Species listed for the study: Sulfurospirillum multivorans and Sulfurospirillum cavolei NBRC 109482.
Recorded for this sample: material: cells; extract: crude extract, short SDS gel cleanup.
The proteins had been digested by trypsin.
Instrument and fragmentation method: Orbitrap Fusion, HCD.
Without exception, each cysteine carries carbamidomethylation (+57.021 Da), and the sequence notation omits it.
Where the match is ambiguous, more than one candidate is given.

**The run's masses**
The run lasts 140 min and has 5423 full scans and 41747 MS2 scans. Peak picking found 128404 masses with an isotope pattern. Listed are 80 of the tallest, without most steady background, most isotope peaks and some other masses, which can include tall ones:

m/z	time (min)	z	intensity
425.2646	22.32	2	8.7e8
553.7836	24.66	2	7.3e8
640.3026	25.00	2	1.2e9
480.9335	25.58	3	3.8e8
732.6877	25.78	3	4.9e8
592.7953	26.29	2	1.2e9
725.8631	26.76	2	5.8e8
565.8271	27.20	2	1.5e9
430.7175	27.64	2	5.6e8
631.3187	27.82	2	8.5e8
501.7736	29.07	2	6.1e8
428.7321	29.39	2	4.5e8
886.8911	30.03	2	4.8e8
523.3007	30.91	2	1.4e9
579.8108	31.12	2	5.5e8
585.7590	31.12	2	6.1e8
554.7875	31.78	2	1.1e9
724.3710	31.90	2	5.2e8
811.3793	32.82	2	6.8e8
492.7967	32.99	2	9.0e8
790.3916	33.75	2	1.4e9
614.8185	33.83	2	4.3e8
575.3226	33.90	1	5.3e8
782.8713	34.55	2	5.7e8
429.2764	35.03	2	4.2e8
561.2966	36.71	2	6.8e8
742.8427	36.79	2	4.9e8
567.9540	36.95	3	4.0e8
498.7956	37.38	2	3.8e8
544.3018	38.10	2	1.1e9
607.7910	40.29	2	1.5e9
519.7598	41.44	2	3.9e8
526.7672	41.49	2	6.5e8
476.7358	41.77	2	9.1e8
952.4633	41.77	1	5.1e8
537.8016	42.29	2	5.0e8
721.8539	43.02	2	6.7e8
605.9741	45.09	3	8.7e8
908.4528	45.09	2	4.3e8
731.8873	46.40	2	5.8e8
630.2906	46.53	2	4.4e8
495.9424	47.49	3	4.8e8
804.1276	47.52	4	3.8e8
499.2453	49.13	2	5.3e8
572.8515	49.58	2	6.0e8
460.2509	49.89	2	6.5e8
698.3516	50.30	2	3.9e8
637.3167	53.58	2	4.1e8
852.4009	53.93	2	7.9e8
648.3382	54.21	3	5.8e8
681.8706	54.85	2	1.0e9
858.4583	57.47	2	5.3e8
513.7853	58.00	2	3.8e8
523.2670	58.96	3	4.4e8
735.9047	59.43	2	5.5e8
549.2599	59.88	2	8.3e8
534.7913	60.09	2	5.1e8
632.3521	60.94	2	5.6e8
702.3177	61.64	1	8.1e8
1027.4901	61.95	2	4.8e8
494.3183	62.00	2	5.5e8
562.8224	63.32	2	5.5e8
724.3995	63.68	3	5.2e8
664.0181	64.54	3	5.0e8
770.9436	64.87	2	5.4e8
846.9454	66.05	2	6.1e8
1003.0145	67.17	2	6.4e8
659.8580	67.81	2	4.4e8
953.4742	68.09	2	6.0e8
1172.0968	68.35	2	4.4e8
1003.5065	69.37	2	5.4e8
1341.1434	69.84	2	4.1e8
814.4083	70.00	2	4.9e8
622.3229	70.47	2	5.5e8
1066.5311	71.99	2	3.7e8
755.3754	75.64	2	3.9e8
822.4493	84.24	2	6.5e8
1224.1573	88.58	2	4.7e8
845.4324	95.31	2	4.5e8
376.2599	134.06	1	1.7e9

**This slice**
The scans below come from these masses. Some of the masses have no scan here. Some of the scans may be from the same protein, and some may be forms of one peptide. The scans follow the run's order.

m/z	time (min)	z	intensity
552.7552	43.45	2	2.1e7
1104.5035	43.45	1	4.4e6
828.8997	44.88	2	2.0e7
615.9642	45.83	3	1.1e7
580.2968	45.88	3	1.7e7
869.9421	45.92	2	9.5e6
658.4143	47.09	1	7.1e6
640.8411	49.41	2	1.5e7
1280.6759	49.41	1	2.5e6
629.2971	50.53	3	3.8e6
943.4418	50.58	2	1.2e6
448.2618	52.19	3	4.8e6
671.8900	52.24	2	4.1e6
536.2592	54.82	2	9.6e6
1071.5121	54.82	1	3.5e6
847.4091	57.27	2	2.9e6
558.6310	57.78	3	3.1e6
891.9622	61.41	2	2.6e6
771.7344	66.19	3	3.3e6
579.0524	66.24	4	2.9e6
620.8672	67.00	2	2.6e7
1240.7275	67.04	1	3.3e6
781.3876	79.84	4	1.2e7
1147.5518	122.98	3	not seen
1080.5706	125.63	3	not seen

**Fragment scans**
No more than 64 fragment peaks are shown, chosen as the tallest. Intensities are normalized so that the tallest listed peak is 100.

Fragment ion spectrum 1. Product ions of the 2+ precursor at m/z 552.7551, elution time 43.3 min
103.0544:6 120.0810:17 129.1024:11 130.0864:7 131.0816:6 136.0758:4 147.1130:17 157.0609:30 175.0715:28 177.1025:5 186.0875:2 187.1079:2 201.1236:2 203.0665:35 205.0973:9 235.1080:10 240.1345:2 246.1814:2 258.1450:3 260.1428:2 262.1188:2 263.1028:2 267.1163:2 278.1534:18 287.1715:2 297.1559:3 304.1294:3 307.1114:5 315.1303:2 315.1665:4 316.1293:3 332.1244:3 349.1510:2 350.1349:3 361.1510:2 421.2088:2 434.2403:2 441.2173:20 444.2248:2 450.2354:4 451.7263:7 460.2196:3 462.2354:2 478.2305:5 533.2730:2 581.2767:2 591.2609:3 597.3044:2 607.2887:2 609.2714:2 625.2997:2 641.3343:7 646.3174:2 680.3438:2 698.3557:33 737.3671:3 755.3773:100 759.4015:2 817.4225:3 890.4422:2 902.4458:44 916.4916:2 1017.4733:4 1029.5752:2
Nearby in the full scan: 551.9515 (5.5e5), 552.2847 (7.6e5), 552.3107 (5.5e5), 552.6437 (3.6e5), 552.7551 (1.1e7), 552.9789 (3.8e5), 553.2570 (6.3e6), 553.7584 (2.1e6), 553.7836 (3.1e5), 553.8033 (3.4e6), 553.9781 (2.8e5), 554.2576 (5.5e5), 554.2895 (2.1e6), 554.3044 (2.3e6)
Proposed peptide: SDFGGSLYMK - 99%
Protein: Phosphoribosylformylglycinamidine synthase subunit PurL (purL, A0AA86AMW5)
Peak annotations:
ion	m/z
y1	147.11
y2	278.15
y3	441.22
y5	641.33
y6	698.36
y7	755.38
y8	902.45
y8^2	451.73
y9	1017.47
b2	203.07
b3	350.13
y1-H2O	129.10
y1-NH3	130.09
y2-H2O	260.14
y6-H2O	680.34
y7-H2O	737.37
b3-H2O	332.12
a2	175.07
int FG-CO	177.10
int SL	201.12
int FG	205.10
int DF-CO	235.11
int GSL-H2O	240.13
int GSL	258.15
int FGG	262.12
int DF	263.10
int GGSL	315.17
int FGGS	349.15
int GSLY	421.21
imm(F)	120.08
imm(Y)	136.08

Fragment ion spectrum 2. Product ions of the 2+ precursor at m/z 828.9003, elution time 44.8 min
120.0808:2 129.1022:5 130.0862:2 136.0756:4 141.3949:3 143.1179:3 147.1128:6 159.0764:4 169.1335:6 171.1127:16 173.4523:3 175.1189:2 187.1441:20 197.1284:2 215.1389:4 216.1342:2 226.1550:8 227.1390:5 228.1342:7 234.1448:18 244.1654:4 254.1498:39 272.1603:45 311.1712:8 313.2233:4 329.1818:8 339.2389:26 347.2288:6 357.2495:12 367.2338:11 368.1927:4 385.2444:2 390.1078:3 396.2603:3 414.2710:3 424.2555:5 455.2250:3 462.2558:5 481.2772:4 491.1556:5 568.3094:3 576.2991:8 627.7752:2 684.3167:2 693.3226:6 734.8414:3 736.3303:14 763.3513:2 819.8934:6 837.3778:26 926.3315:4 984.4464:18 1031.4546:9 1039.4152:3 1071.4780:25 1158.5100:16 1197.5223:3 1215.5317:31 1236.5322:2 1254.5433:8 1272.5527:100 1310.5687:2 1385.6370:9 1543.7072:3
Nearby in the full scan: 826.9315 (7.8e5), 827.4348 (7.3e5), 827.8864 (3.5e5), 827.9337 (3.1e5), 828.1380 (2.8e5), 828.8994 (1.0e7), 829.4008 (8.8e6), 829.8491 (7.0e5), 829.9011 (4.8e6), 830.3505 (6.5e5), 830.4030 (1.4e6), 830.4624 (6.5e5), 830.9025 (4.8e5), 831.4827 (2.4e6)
Proposed peptide: IGTIGGSSFTCNDISK - 99%
Protein: Phosphoribosylformylglycinamidine synthase subunit PurL (purL, A0AA86AMW5)
Peak annotations:
ion	m/z
y1	147.11
y2	234.14
y3	347.23
y4	462.26
y5	576.30
y6	736.33
y7	837.38
y8	984.45
y9	1071.48
y10	1158.51
y11	1215.53
y12	1272.55
y13	1385.64
y13^2	693.32
y15	1543.71
b2	171.11
b3	272.16
b4	385.24
b13	1310.57
y1-H2O	129.10
y1-NH3	130.09
y2-H2O	216.13
y11-H2O	1197.52
y12-H2O	1254.54
y12-H2O^2	627.78
y13-H2O^2	684.32
y14-H2O^2	734.84
y15-H2O^2	763.35
b3-H2O	254.15
b4-H2O	367.23
b5-H2O	424.26
b6-H2O	481.28
b7-H2O	568.31
a2	143.12
a3	244.17
a4	357.25
prec-H2O^2	819.89
int GT	159.08
int TI-CO	187.14
int TI-H2O	197.13
int TI	215.14
int IGG	228.13
int GTIG	329.18
int CND	390.11
int TCND	491.16
imm(F)	120.08

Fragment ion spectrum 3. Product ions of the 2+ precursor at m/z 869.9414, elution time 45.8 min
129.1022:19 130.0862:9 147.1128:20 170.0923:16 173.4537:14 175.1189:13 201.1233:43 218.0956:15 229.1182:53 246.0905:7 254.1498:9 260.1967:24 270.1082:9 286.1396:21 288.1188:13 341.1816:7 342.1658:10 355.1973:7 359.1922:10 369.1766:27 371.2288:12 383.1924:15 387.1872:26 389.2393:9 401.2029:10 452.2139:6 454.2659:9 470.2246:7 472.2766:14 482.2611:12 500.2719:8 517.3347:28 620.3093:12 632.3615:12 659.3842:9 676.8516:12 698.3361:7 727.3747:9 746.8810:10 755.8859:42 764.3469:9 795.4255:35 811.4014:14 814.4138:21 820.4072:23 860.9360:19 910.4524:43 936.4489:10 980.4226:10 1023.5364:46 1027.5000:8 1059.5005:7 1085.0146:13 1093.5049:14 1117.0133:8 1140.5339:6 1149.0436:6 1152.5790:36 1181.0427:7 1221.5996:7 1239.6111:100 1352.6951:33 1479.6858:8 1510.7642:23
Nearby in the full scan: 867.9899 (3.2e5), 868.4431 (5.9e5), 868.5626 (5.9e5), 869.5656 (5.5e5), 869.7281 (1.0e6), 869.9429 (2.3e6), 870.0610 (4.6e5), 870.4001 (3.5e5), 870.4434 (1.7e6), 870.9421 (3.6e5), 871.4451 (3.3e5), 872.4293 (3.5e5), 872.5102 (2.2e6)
Proposed peptide: VEGTLSELDYDKELK - 99%
Protein: Phosphoribosylformylglycinamidine synthase subunit PurL (purL, A0AA86AMW5)
Peak annotations:
ion	m/z
y1	147.11
y2	260.20
y3	389.24
y4	517.33
y5	632.36
y6	795.43
y7	910.45
y8	1023.54
y9	1152.58
y10	1239.61
y10^2	620.31
y11	1352.70
y11^2	676.85
y12^2	727.37
y13	1510.76
y13^2	755.89
y14^2	820.41
b2	229.12
b3	286.14
b4	387.19
b5	500.27
b13	1479.69
y1-H2O	129.10
y1-NH3	130.09
y3-H2O	371.23
y10-H2O	1221.60
y13-H2O^2	746.88
y14-H2O^2	811.40
b4-H2O	369.18
b5-H2O	482.26
b7-H2O	698.34
a2	201.12
a4	359.19
a5	472.28
prec-H2O^2	860.94
int EGT-H2O	270.11
int EGT	288.12
int EGTL	401.20

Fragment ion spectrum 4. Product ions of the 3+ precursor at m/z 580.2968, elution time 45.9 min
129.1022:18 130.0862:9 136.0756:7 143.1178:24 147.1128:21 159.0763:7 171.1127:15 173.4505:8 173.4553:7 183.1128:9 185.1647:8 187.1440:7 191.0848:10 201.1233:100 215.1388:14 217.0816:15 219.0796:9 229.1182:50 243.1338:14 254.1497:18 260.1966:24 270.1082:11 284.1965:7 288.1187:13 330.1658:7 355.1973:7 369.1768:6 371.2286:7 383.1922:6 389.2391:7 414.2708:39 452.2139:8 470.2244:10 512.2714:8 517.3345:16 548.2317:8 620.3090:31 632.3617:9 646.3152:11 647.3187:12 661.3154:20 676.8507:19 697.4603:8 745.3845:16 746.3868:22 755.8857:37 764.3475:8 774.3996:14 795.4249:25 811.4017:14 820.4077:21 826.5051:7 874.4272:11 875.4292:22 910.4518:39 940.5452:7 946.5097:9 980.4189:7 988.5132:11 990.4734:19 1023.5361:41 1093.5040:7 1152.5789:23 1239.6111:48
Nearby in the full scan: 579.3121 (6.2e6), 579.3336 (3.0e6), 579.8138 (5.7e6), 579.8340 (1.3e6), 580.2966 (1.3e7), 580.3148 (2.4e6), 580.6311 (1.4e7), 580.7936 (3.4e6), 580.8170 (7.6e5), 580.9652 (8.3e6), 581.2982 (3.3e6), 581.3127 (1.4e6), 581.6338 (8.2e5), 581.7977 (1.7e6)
Same neutral mass as scan 3, in a different charge state and at about the same time. Shared peaks include scan 3's y7, y8, y9, y10, y10^2, y11^2, y13^2 and y14^2.
Proposed peptide: VEGTLSELDYDKELK - 99%
Protein: Phosphoribosylformylglycinamidine synthase subunit PurL (purL, A0AA86AMW5)
Peak annotations:
ion	m/z
y1	147.11
y2	260.20
y3	389.24
y4	517.33
y5	632.36
y6	795.42
y7	910.45
y8	1023.54
y8^2	512.27
y9	1152.58
y10	1239.61
y10^2	620.31
y11^2	676.85
y13^2	755.89
y14^2	820.41
b2	229.12
y1-H2O	129.10
y1-NH3	130.09
y3-H2O	371.23
y14-H2O^2	811.40
b4-H2O	369.18
a2	201.12
int GT	159.08
int TL-CO	187.14
int TL	215.14
int SE	217.08
int EL	243.13
int EGT-H2O	270.11
int EGT	288.12
int LSE	330.17
imm(Y)	136.08
Another precursor seems to contribute: GILEVDVEQR, 2+, precursor 579.31. Ions: b2 171.11, b3 284.20, y5 646.32, y6 745.38, y7 874.43

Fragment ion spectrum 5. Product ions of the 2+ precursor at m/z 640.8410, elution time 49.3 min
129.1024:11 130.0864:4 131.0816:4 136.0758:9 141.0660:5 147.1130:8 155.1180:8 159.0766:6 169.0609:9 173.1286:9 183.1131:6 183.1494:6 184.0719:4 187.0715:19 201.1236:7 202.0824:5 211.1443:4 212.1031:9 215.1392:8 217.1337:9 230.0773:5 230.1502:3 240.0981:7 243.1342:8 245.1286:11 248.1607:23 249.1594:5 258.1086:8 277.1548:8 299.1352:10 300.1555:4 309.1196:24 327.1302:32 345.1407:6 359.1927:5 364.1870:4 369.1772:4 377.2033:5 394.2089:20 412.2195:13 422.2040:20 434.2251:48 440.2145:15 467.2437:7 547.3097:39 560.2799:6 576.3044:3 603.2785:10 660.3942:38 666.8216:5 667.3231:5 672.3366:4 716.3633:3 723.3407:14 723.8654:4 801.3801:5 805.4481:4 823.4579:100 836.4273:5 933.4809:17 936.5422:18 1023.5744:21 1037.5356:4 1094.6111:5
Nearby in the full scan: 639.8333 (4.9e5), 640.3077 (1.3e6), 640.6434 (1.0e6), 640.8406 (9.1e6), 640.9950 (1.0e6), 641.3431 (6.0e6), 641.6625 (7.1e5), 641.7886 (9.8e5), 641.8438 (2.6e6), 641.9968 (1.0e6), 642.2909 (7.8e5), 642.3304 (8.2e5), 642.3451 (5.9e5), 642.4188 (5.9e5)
Proposed peptide: EGASIYLIGETK - 99%
Protein: Phosphoribosylformylglycinamidine synthase subunit PurL (purL, A0AA86AMW5)
Peak annotations:
ion	m/z
y1	147.11
y2	248.16
y3	377.20
y4	434.23
y5	547.31
y6	660.39
y7	823.46
y8	936.54
y9	1023.57
y10	1094.61
b2	187.07
b3	258.11
b4	345.14
y1-H2O	129.10
y1-NH3	130.09
y2-H2O	230.15
y3-H2O	359.19
y7-H2O	805.45
b2-H2O	169.06
b3-H2O	240.10
b4-H2O	327.13
b5-H2O	440.21
b6-H2O	603.28
b7-H2O	716.36
a2	159.08
int SI-CO	173.13
int SI-H2O	183.11
int SI	201.12
int IY-CO	249.16
int IY	277.15
int IGE	300.16
int SIY	364.19
imm(Y)	136.08

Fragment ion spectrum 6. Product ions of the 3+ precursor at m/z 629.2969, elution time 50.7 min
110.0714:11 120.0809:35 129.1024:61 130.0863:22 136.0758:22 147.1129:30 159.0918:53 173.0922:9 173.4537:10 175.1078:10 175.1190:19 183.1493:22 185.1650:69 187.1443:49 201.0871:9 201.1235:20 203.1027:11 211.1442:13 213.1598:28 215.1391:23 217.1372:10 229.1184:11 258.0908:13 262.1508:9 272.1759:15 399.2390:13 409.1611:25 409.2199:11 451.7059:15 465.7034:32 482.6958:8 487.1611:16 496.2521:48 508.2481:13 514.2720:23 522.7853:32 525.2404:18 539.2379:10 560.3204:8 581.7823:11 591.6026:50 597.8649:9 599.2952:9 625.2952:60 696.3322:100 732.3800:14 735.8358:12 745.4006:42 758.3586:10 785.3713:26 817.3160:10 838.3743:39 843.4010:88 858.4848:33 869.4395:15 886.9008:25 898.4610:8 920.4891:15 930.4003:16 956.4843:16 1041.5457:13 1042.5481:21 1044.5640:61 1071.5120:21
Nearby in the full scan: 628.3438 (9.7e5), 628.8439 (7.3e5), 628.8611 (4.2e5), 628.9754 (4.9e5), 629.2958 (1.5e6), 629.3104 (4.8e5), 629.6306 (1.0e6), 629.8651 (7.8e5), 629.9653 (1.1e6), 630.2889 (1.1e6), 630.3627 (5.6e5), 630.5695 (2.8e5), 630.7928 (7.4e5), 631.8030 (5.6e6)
Proposed peptide: LPCNDSKDIFAESFSR - 99%
Protein: Phosphoribosylformylglycinamidine synthase subunit PurL (purL, A0AA86AMW5)
Peak annotations:
ion	m/z
y1	175.12
y2	262.15
y3	409.22
y4	496.25
y5	625.30
y6	696.33
y7	843.40
y8	956.48
y9	1071.51
y13^2	758.36
y14^2	838.37
y15^2	886.90
y15^3	591.60
b2	211.14
b8	930.40
b8^2	465.70
a2	183.15
int PCND	487.16
imm(F)	120.08
Another precursor seems to contribute: LVWLNAHYIK, 2+, precursor 628.86. Ions: y1 147.11, b2 213.16, b3 399.24, y4 560.32, y6 745.40, y7 858.48, y8 1044.56

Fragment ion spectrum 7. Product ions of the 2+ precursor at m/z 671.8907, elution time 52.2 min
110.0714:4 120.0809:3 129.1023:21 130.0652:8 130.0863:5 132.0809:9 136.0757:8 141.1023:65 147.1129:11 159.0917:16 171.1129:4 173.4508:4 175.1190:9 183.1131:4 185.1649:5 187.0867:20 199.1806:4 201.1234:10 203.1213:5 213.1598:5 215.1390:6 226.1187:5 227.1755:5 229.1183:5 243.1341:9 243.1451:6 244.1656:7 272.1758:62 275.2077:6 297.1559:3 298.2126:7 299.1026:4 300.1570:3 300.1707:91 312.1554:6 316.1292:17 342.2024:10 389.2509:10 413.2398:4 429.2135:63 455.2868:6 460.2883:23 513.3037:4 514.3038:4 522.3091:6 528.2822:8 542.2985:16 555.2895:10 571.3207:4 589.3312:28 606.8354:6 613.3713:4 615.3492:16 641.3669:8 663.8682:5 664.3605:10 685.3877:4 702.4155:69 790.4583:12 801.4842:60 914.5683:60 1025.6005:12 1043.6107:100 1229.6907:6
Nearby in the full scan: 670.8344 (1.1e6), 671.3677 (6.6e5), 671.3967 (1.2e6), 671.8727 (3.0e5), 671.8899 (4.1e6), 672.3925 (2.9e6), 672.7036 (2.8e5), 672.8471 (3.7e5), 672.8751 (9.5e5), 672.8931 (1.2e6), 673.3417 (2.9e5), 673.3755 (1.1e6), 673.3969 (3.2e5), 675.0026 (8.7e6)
Proposed peptide: LWELVIEANKK - 99%
Protein: Phosphoribosylformylglycinamidine synthase subunit PurL (purL, A0AA86AMW5)
Peak annotations:
ion	m/z
y1	147.11
y2	275.21
y3	389.25
y4	460.29
y5	589.33
y6	702.42
y7	801.48
y8	914.57
y9	1043.61
y9^2	522.31
y10	1229.69
y10^2	615.35
b2	300.17
b3	429.21
b4	542.30
b5	641.37
y1-H2O	129.10
y1-NH3	130.09
y5-H2O	571.32
y6-NH3	685.39
y9-H2O	1025.60
y9-H2O^2	513.30
y10-NH3^2	606.84
a2	272.18
a4	514.30
a5	613.37
int LV-CO	185.16
int LV	213.16
int EL-CO	215.14
int EL	243.13
int NK	243.15
int WE	316.13
int ELV	342.20
int VIEA	413.24
int ELVI	455.29
int WELV	528.28
imm(W)	159.09

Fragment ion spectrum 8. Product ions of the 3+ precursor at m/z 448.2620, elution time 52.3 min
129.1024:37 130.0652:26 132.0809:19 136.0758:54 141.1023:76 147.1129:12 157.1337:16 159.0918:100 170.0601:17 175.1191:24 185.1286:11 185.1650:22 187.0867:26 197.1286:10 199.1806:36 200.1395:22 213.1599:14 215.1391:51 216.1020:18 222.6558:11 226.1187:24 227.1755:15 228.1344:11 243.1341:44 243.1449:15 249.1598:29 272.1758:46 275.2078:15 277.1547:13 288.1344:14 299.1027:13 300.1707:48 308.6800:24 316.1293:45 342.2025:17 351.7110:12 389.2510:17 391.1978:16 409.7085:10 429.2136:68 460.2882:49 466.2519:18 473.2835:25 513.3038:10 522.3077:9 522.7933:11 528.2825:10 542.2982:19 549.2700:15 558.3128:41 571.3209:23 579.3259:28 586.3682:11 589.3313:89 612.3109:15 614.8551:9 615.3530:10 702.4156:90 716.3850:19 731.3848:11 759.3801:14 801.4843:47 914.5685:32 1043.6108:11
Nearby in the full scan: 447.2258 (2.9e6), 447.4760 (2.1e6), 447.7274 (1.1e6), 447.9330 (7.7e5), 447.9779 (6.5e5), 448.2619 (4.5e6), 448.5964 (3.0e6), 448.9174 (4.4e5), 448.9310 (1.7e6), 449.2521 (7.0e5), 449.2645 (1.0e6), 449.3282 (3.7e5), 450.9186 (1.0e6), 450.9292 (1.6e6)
The same neutral mass as scan 7, in a different charge state and at about the same time. Shared peaks include scan 7's y4, y5, y6, y7, y8, y9, y9^2 and y10^2.
Proposed peptide: LWELVIEANKK - 99%
Protein: Phosphoribosylformylglycinamidine synthase subunit PurL (purL, A0AA86AMW5)
Peak annotations:
ion	m/z
y1	147.11
y2	275.21
y3	389.25
y4	460.29
y5	589.33
y6	702.42
y6^2	351.71
y7	801.48
y8	914.57
y9	1043.61
y9^2	522.31
y10^2	615.35
b2	300.17
b3	429.21
b4	542.30
y1-H2O	129.10
y5-H2O	571.32
y9-H2O^2	513.30
a2	272.18
int LV-CO	185.17
int LV	213.16
int EL-CO	215.14
int EL	243.13
int NK	243.14
int WE-CO	288.13
int WE	316.13
int ELV	342.20
int WELV	528.28
imm(W)	159.09

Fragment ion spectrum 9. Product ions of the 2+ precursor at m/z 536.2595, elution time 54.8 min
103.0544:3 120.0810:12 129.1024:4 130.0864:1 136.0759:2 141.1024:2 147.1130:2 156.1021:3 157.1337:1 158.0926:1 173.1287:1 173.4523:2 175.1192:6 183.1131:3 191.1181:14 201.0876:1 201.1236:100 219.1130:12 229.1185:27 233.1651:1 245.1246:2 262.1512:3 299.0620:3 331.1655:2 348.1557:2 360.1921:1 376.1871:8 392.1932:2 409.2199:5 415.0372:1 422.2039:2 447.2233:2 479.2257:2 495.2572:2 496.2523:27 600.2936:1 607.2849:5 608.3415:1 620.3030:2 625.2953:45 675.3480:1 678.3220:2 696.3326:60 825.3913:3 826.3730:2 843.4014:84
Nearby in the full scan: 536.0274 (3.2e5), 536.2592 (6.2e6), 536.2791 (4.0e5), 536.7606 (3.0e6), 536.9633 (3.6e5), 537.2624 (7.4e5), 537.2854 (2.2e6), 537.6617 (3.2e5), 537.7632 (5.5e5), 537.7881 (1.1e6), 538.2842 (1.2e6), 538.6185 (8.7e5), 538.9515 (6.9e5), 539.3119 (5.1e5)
Compared with scan 6, this peptide measures about 814.36 Da lighter. The peaks in common include scan 6's y1, y2, y3, y4, y5, y6 and y7.
Proposed peptide: DIFAESFSR - 99%
Protein: Phosphoribosylformylglycinamidine synthase subunit PurL (purL, A0AA86AMW5)
Peak annotations:
ion	m/z
y1	175.12
y2	262.15
y3	409.22
y4	496.25
y5	625.30
y6	696.33
y7	843.40
y7^2	422.20
b2	229.12
b3	376.19
b4	447.22
y1-NH3	158.09
y2-NH3	245.12
y3-NH3	392.19
y4-NH3	479.23
y5-H2O	607.28
y6-H2O	678.32
y7-H2O	825.39
y7-NH3	826.37
a2	201.12
int FA-CO	191.12
int AE	201.09
int FA	219.11
int FAE	348.16
imm(F)	120.08

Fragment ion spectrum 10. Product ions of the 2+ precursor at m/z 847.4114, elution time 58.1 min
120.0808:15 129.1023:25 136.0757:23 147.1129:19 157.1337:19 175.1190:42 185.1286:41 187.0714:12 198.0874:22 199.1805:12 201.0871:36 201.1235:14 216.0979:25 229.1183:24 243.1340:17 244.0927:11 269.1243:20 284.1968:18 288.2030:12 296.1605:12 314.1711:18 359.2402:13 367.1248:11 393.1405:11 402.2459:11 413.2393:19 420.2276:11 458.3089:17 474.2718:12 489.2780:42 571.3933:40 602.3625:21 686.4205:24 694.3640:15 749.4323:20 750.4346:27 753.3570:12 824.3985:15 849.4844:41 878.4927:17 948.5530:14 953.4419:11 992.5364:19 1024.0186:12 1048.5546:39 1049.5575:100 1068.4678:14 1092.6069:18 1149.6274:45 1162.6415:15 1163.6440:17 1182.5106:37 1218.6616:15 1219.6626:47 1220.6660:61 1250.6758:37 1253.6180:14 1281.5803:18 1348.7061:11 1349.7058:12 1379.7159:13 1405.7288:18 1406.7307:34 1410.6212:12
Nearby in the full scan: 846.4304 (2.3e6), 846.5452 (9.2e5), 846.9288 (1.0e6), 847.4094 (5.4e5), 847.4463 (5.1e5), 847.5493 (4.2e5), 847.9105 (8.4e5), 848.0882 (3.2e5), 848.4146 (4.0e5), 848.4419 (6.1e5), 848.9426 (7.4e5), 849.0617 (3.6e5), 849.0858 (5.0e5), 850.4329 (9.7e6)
Proposed peptide: ALVEVNDEAGFEAMAK - 99%
Protein: Phosphoribosylformylglycinamidine synthase subunit PurL (purL, A0AA86AMW5)
Peak annotations:
ion	m/z
y1	147.11
y4	420.23
y7	753.36
y8	824.40
y9	953.44
y10	1068.47
y11	1182.51
y12	1281.58
y13	1410.62
b2	185.13
b3	284.20
b4	413.24
y1-H2O	129.10
y2-NH3	201.12
a2	157.13
imm(F)	120.08
Another precursor seems to contribute: GASAGEGLGNQFLSNIR, 2+, precursor 845.93. Ions: y1 175.12, b3 216.10, y2 288.20, y3 402.25, y4 489.28, y5 602.36, y6 749.43, y9 1048.55, y11 1218.66

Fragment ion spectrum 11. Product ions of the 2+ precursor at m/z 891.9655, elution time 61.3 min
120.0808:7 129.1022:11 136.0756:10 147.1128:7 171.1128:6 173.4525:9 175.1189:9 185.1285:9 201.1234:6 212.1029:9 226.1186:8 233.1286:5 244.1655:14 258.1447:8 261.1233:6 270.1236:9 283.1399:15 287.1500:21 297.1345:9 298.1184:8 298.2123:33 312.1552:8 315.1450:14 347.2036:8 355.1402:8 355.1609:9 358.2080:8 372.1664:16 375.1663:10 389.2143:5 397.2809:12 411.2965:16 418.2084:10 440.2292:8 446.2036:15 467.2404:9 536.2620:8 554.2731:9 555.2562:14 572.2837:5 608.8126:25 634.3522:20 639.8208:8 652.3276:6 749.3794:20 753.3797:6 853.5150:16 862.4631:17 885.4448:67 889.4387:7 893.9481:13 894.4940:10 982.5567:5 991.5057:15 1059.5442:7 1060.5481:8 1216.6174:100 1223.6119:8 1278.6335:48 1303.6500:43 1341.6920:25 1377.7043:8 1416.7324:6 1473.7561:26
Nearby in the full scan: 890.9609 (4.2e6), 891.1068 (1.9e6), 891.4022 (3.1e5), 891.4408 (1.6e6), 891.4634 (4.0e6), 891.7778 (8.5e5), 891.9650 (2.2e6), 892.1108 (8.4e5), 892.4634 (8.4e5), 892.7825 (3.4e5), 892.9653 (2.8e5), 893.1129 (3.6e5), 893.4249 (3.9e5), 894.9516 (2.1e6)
Proposed peptide: no confident match

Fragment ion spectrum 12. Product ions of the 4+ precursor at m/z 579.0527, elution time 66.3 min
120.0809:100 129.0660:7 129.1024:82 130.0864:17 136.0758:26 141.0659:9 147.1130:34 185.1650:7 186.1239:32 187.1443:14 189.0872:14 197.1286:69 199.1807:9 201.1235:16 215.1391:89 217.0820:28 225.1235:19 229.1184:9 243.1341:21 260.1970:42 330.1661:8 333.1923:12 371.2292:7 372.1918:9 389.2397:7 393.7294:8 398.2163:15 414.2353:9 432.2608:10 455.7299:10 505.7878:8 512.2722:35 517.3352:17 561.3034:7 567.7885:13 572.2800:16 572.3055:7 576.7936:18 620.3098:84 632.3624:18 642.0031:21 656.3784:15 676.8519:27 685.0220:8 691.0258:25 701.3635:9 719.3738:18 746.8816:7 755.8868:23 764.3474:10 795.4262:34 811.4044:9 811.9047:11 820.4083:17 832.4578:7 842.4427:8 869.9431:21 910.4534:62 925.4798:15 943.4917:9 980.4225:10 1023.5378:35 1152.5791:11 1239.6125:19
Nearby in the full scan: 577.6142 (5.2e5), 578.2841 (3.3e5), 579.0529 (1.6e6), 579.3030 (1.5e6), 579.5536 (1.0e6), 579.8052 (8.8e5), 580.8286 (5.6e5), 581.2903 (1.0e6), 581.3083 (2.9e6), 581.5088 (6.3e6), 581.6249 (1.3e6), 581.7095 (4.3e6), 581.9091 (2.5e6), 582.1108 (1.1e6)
Against scan 4, this peptide measures about 574.31 Da heavier. The peaks in common include scan 4's y8, y8^2, y9, y10, y10^2, y11^2, y13^2 and y14^2.
Proposed peptide: ELFGKVEGTLSELDYDKELK - 99%
Protein: Phosphoribosylformylglycinamidine synthase subunit PurL (purL, A0AA86AMW5)
Peak annotations:
ion	m/z
y1	147.11
y2	260.20
y3	389.24
y4	517.34
y5	632.36
y6	795.43
y6^2	398.22
y7	910.45
y7^2	455.73
y8	1023.54
y8^2	512.27
y9	1152.58
y9^2	576.79
y10	1239.61
y10^2	620.31
y11^2	676.85
y13^2	755.89
y14^2	820.41
y15^2	869.94
y17^3	642.00
y18^3	691.03
b2	243.13
y1-H2O	129.10
y1-NH3	130.09
y3-H2O	371.23
y9-H2O^2	567.79
y13-H2O^2	746.88
y14-H2O^2	811.40
y16-NH3^2	925.48
b2-H2O	225.12
b3-H2O	372.19
b6-H2O	656.38
b8-H2O	842.44
b9-H2O	943.49
b11-H2O^2	572.31
a2	215.14
int GK	186.12
int SE-CO	189.09
int LS	201.12
int SE	217.08
int VE	229.12
int LSE	330.17
int FGK	333.19
int GKVE	414.24
int FGKV	432.26
imm(F)	120.08
imm(Y)	136.08
y14-H2O^2+i	811.90

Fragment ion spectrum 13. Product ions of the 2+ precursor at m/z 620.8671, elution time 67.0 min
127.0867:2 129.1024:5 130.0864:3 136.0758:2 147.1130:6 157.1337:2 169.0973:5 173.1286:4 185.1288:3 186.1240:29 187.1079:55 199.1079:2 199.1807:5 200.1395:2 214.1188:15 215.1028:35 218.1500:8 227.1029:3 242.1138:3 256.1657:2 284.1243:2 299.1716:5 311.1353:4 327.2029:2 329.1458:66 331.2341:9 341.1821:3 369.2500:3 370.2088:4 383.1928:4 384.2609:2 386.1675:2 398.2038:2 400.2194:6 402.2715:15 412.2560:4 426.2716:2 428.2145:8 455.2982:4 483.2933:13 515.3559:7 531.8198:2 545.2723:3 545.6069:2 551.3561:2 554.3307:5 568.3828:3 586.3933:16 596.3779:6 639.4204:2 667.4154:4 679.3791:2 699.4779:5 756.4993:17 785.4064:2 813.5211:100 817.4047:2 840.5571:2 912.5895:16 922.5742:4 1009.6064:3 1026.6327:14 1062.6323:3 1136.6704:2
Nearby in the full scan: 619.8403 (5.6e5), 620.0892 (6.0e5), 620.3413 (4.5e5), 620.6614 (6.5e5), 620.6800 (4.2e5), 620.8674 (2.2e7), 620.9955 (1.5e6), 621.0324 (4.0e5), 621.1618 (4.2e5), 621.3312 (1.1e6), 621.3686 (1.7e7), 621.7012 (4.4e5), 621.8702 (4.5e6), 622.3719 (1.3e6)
Proposed peptide: DVNVGGIAIALAK - 99%
Protein: Phosphoribosylformylglycinamidine synthase subunit PurL (purL, A0AA86AMW5)
Peak annotations:
ion	m/z
y1	147.11
y2	218.15
y3	331.23
y4	402.27
y5	515.36
y6	586.39
y7	699.48
y8	756.50
y9	813.52
y10	912.59
y11	1026.63
b2	215.10
b3	329.15
b4	428.21
y1-H2O	129.10
y1-NH3	130.09
y2-H2O	200.14
y4-H2O	384.26
y11-NH3	1009.61
b3-H2O	311.14
a2	187.11
a4	400.22
int IA-CO	157.13
int IA	185.13
int VN-CO	186.12
int VN	214.12
int AIA	256.17
int GGIA	299.17
int VGGI	327.20
int IAIA	369.25
int VNVG	370.21

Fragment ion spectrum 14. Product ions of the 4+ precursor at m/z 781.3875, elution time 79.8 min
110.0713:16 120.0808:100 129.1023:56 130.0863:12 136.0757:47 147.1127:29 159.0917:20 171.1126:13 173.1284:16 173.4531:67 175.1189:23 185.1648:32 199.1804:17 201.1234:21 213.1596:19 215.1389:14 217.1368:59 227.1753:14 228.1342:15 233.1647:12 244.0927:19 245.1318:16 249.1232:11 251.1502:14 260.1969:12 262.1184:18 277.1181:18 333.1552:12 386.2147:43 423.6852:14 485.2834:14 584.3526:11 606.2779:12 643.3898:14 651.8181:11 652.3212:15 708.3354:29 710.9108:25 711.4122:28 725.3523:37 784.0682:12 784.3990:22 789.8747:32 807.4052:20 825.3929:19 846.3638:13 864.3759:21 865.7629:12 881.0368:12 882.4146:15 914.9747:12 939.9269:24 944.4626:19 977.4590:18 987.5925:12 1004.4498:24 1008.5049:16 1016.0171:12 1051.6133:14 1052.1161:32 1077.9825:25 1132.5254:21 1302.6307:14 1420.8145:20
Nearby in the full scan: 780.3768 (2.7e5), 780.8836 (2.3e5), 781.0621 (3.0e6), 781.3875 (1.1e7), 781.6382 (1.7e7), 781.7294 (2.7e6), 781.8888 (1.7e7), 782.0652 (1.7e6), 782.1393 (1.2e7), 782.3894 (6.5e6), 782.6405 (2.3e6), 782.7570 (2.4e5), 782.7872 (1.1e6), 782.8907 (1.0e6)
Proposed peptide: no confident match

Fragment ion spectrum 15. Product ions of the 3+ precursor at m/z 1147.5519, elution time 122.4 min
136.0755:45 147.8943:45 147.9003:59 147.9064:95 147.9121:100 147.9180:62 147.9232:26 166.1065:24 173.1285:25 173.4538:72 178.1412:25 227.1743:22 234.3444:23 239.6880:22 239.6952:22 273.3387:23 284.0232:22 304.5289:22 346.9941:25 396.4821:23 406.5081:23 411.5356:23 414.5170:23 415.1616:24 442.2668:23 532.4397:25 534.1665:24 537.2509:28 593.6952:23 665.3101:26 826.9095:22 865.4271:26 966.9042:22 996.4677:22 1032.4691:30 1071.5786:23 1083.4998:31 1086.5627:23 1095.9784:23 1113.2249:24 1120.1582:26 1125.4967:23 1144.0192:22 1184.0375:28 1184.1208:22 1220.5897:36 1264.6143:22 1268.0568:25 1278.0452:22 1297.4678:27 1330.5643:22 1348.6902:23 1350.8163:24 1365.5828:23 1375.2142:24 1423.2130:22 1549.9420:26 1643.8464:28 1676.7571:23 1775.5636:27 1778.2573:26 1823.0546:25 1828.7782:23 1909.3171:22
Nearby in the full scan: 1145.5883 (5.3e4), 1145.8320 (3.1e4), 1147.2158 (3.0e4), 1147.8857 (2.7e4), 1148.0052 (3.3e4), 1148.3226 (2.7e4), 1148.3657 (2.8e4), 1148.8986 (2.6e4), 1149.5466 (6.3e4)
Proposed peptide: none found

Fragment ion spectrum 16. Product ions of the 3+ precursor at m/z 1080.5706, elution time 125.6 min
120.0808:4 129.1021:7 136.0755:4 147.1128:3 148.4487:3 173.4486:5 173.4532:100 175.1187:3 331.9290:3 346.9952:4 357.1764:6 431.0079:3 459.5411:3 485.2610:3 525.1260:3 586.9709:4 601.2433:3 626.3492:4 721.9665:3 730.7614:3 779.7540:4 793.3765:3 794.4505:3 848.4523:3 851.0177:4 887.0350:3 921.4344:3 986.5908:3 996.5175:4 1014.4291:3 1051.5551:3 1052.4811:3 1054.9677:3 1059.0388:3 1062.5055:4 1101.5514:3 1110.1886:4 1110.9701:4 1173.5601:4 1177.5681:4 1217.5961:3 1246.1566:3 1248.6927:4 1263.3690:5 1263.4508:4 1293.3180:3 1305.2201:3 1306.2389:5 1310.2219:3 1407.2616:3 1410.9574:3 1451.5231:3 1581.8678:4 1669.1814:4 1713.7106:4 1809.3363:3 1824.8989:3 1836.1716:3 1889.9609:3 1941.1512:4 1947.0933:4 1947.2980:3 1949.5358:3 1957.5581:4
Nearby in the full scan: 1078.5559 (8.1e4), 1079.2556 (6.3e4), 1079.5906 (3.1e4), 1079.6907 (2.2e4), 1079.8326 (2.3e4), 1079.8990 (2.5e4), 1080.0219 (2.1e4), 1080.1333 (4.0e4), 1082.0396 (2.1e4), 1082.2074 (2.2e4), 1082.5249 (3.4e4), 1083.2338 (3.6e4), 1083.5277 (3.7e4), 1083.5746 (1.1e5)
Proposed peptide: unassigned

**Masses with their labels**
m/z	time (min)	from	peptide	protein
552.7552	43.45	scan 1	SDFGGSLYMK	purL
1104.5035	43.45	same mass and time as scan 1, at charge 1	SDFGGSLYMK	purL
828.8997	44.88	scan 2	IGTIGGSSFTCNDISK	purL
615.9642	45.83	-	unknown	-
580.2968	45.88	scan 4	VEGTLSELDYDKELK	purL
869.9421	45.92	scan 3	VEGTLSELDYDKELK	purL
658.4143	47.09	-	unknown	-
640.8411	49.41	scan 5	EGASIYLIGETK	purL
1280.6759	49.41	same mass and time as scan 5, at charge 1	EGASIYLIGETK	purL
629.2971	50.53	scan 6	LPCNDSKDIFAESFSR	purL
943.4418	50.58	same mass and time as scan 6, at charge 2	LPCNDSKDIFAESFSR	purL
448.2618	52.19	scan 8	LWELVIEANKK	purL
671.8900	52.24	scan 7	LWELVIEANKK	purL
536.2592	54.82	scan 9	DIFAESFSR	purL
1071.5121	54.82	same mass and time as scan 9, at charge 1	DIFAESFSR	purL
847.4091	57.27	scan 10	ALVEVNDEAGFEAMAK	purL
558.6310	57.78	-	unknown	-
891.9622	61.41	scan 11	unknown	-
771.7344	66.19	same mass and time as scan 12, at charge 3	ELFGKVEGTLSELDYDKELK	purL
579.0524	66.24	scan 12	ELFGKVEGTLSELDYDKELK	purL
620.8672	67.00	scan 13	DVNVGGIAIALAK	purL
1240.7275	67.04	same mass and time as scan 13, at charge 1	DVNVGGIAIALAK	purL
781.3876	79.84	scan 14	unknown	-
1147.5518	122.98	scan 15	unknown	-
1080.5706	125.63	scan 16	unknown	-

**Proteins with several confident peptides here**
- Scans 1, 2, 3, 4, 5, 6, 7, 8, 9, 10, 12 and 13: 10 peptides of Phosphoribosylformylglycinamidine synthase subunit PurL (purL, A0AA86AMW5). These scans cover residues 572-624, 632-644, 657-688 and 697-712 of its 733 residues.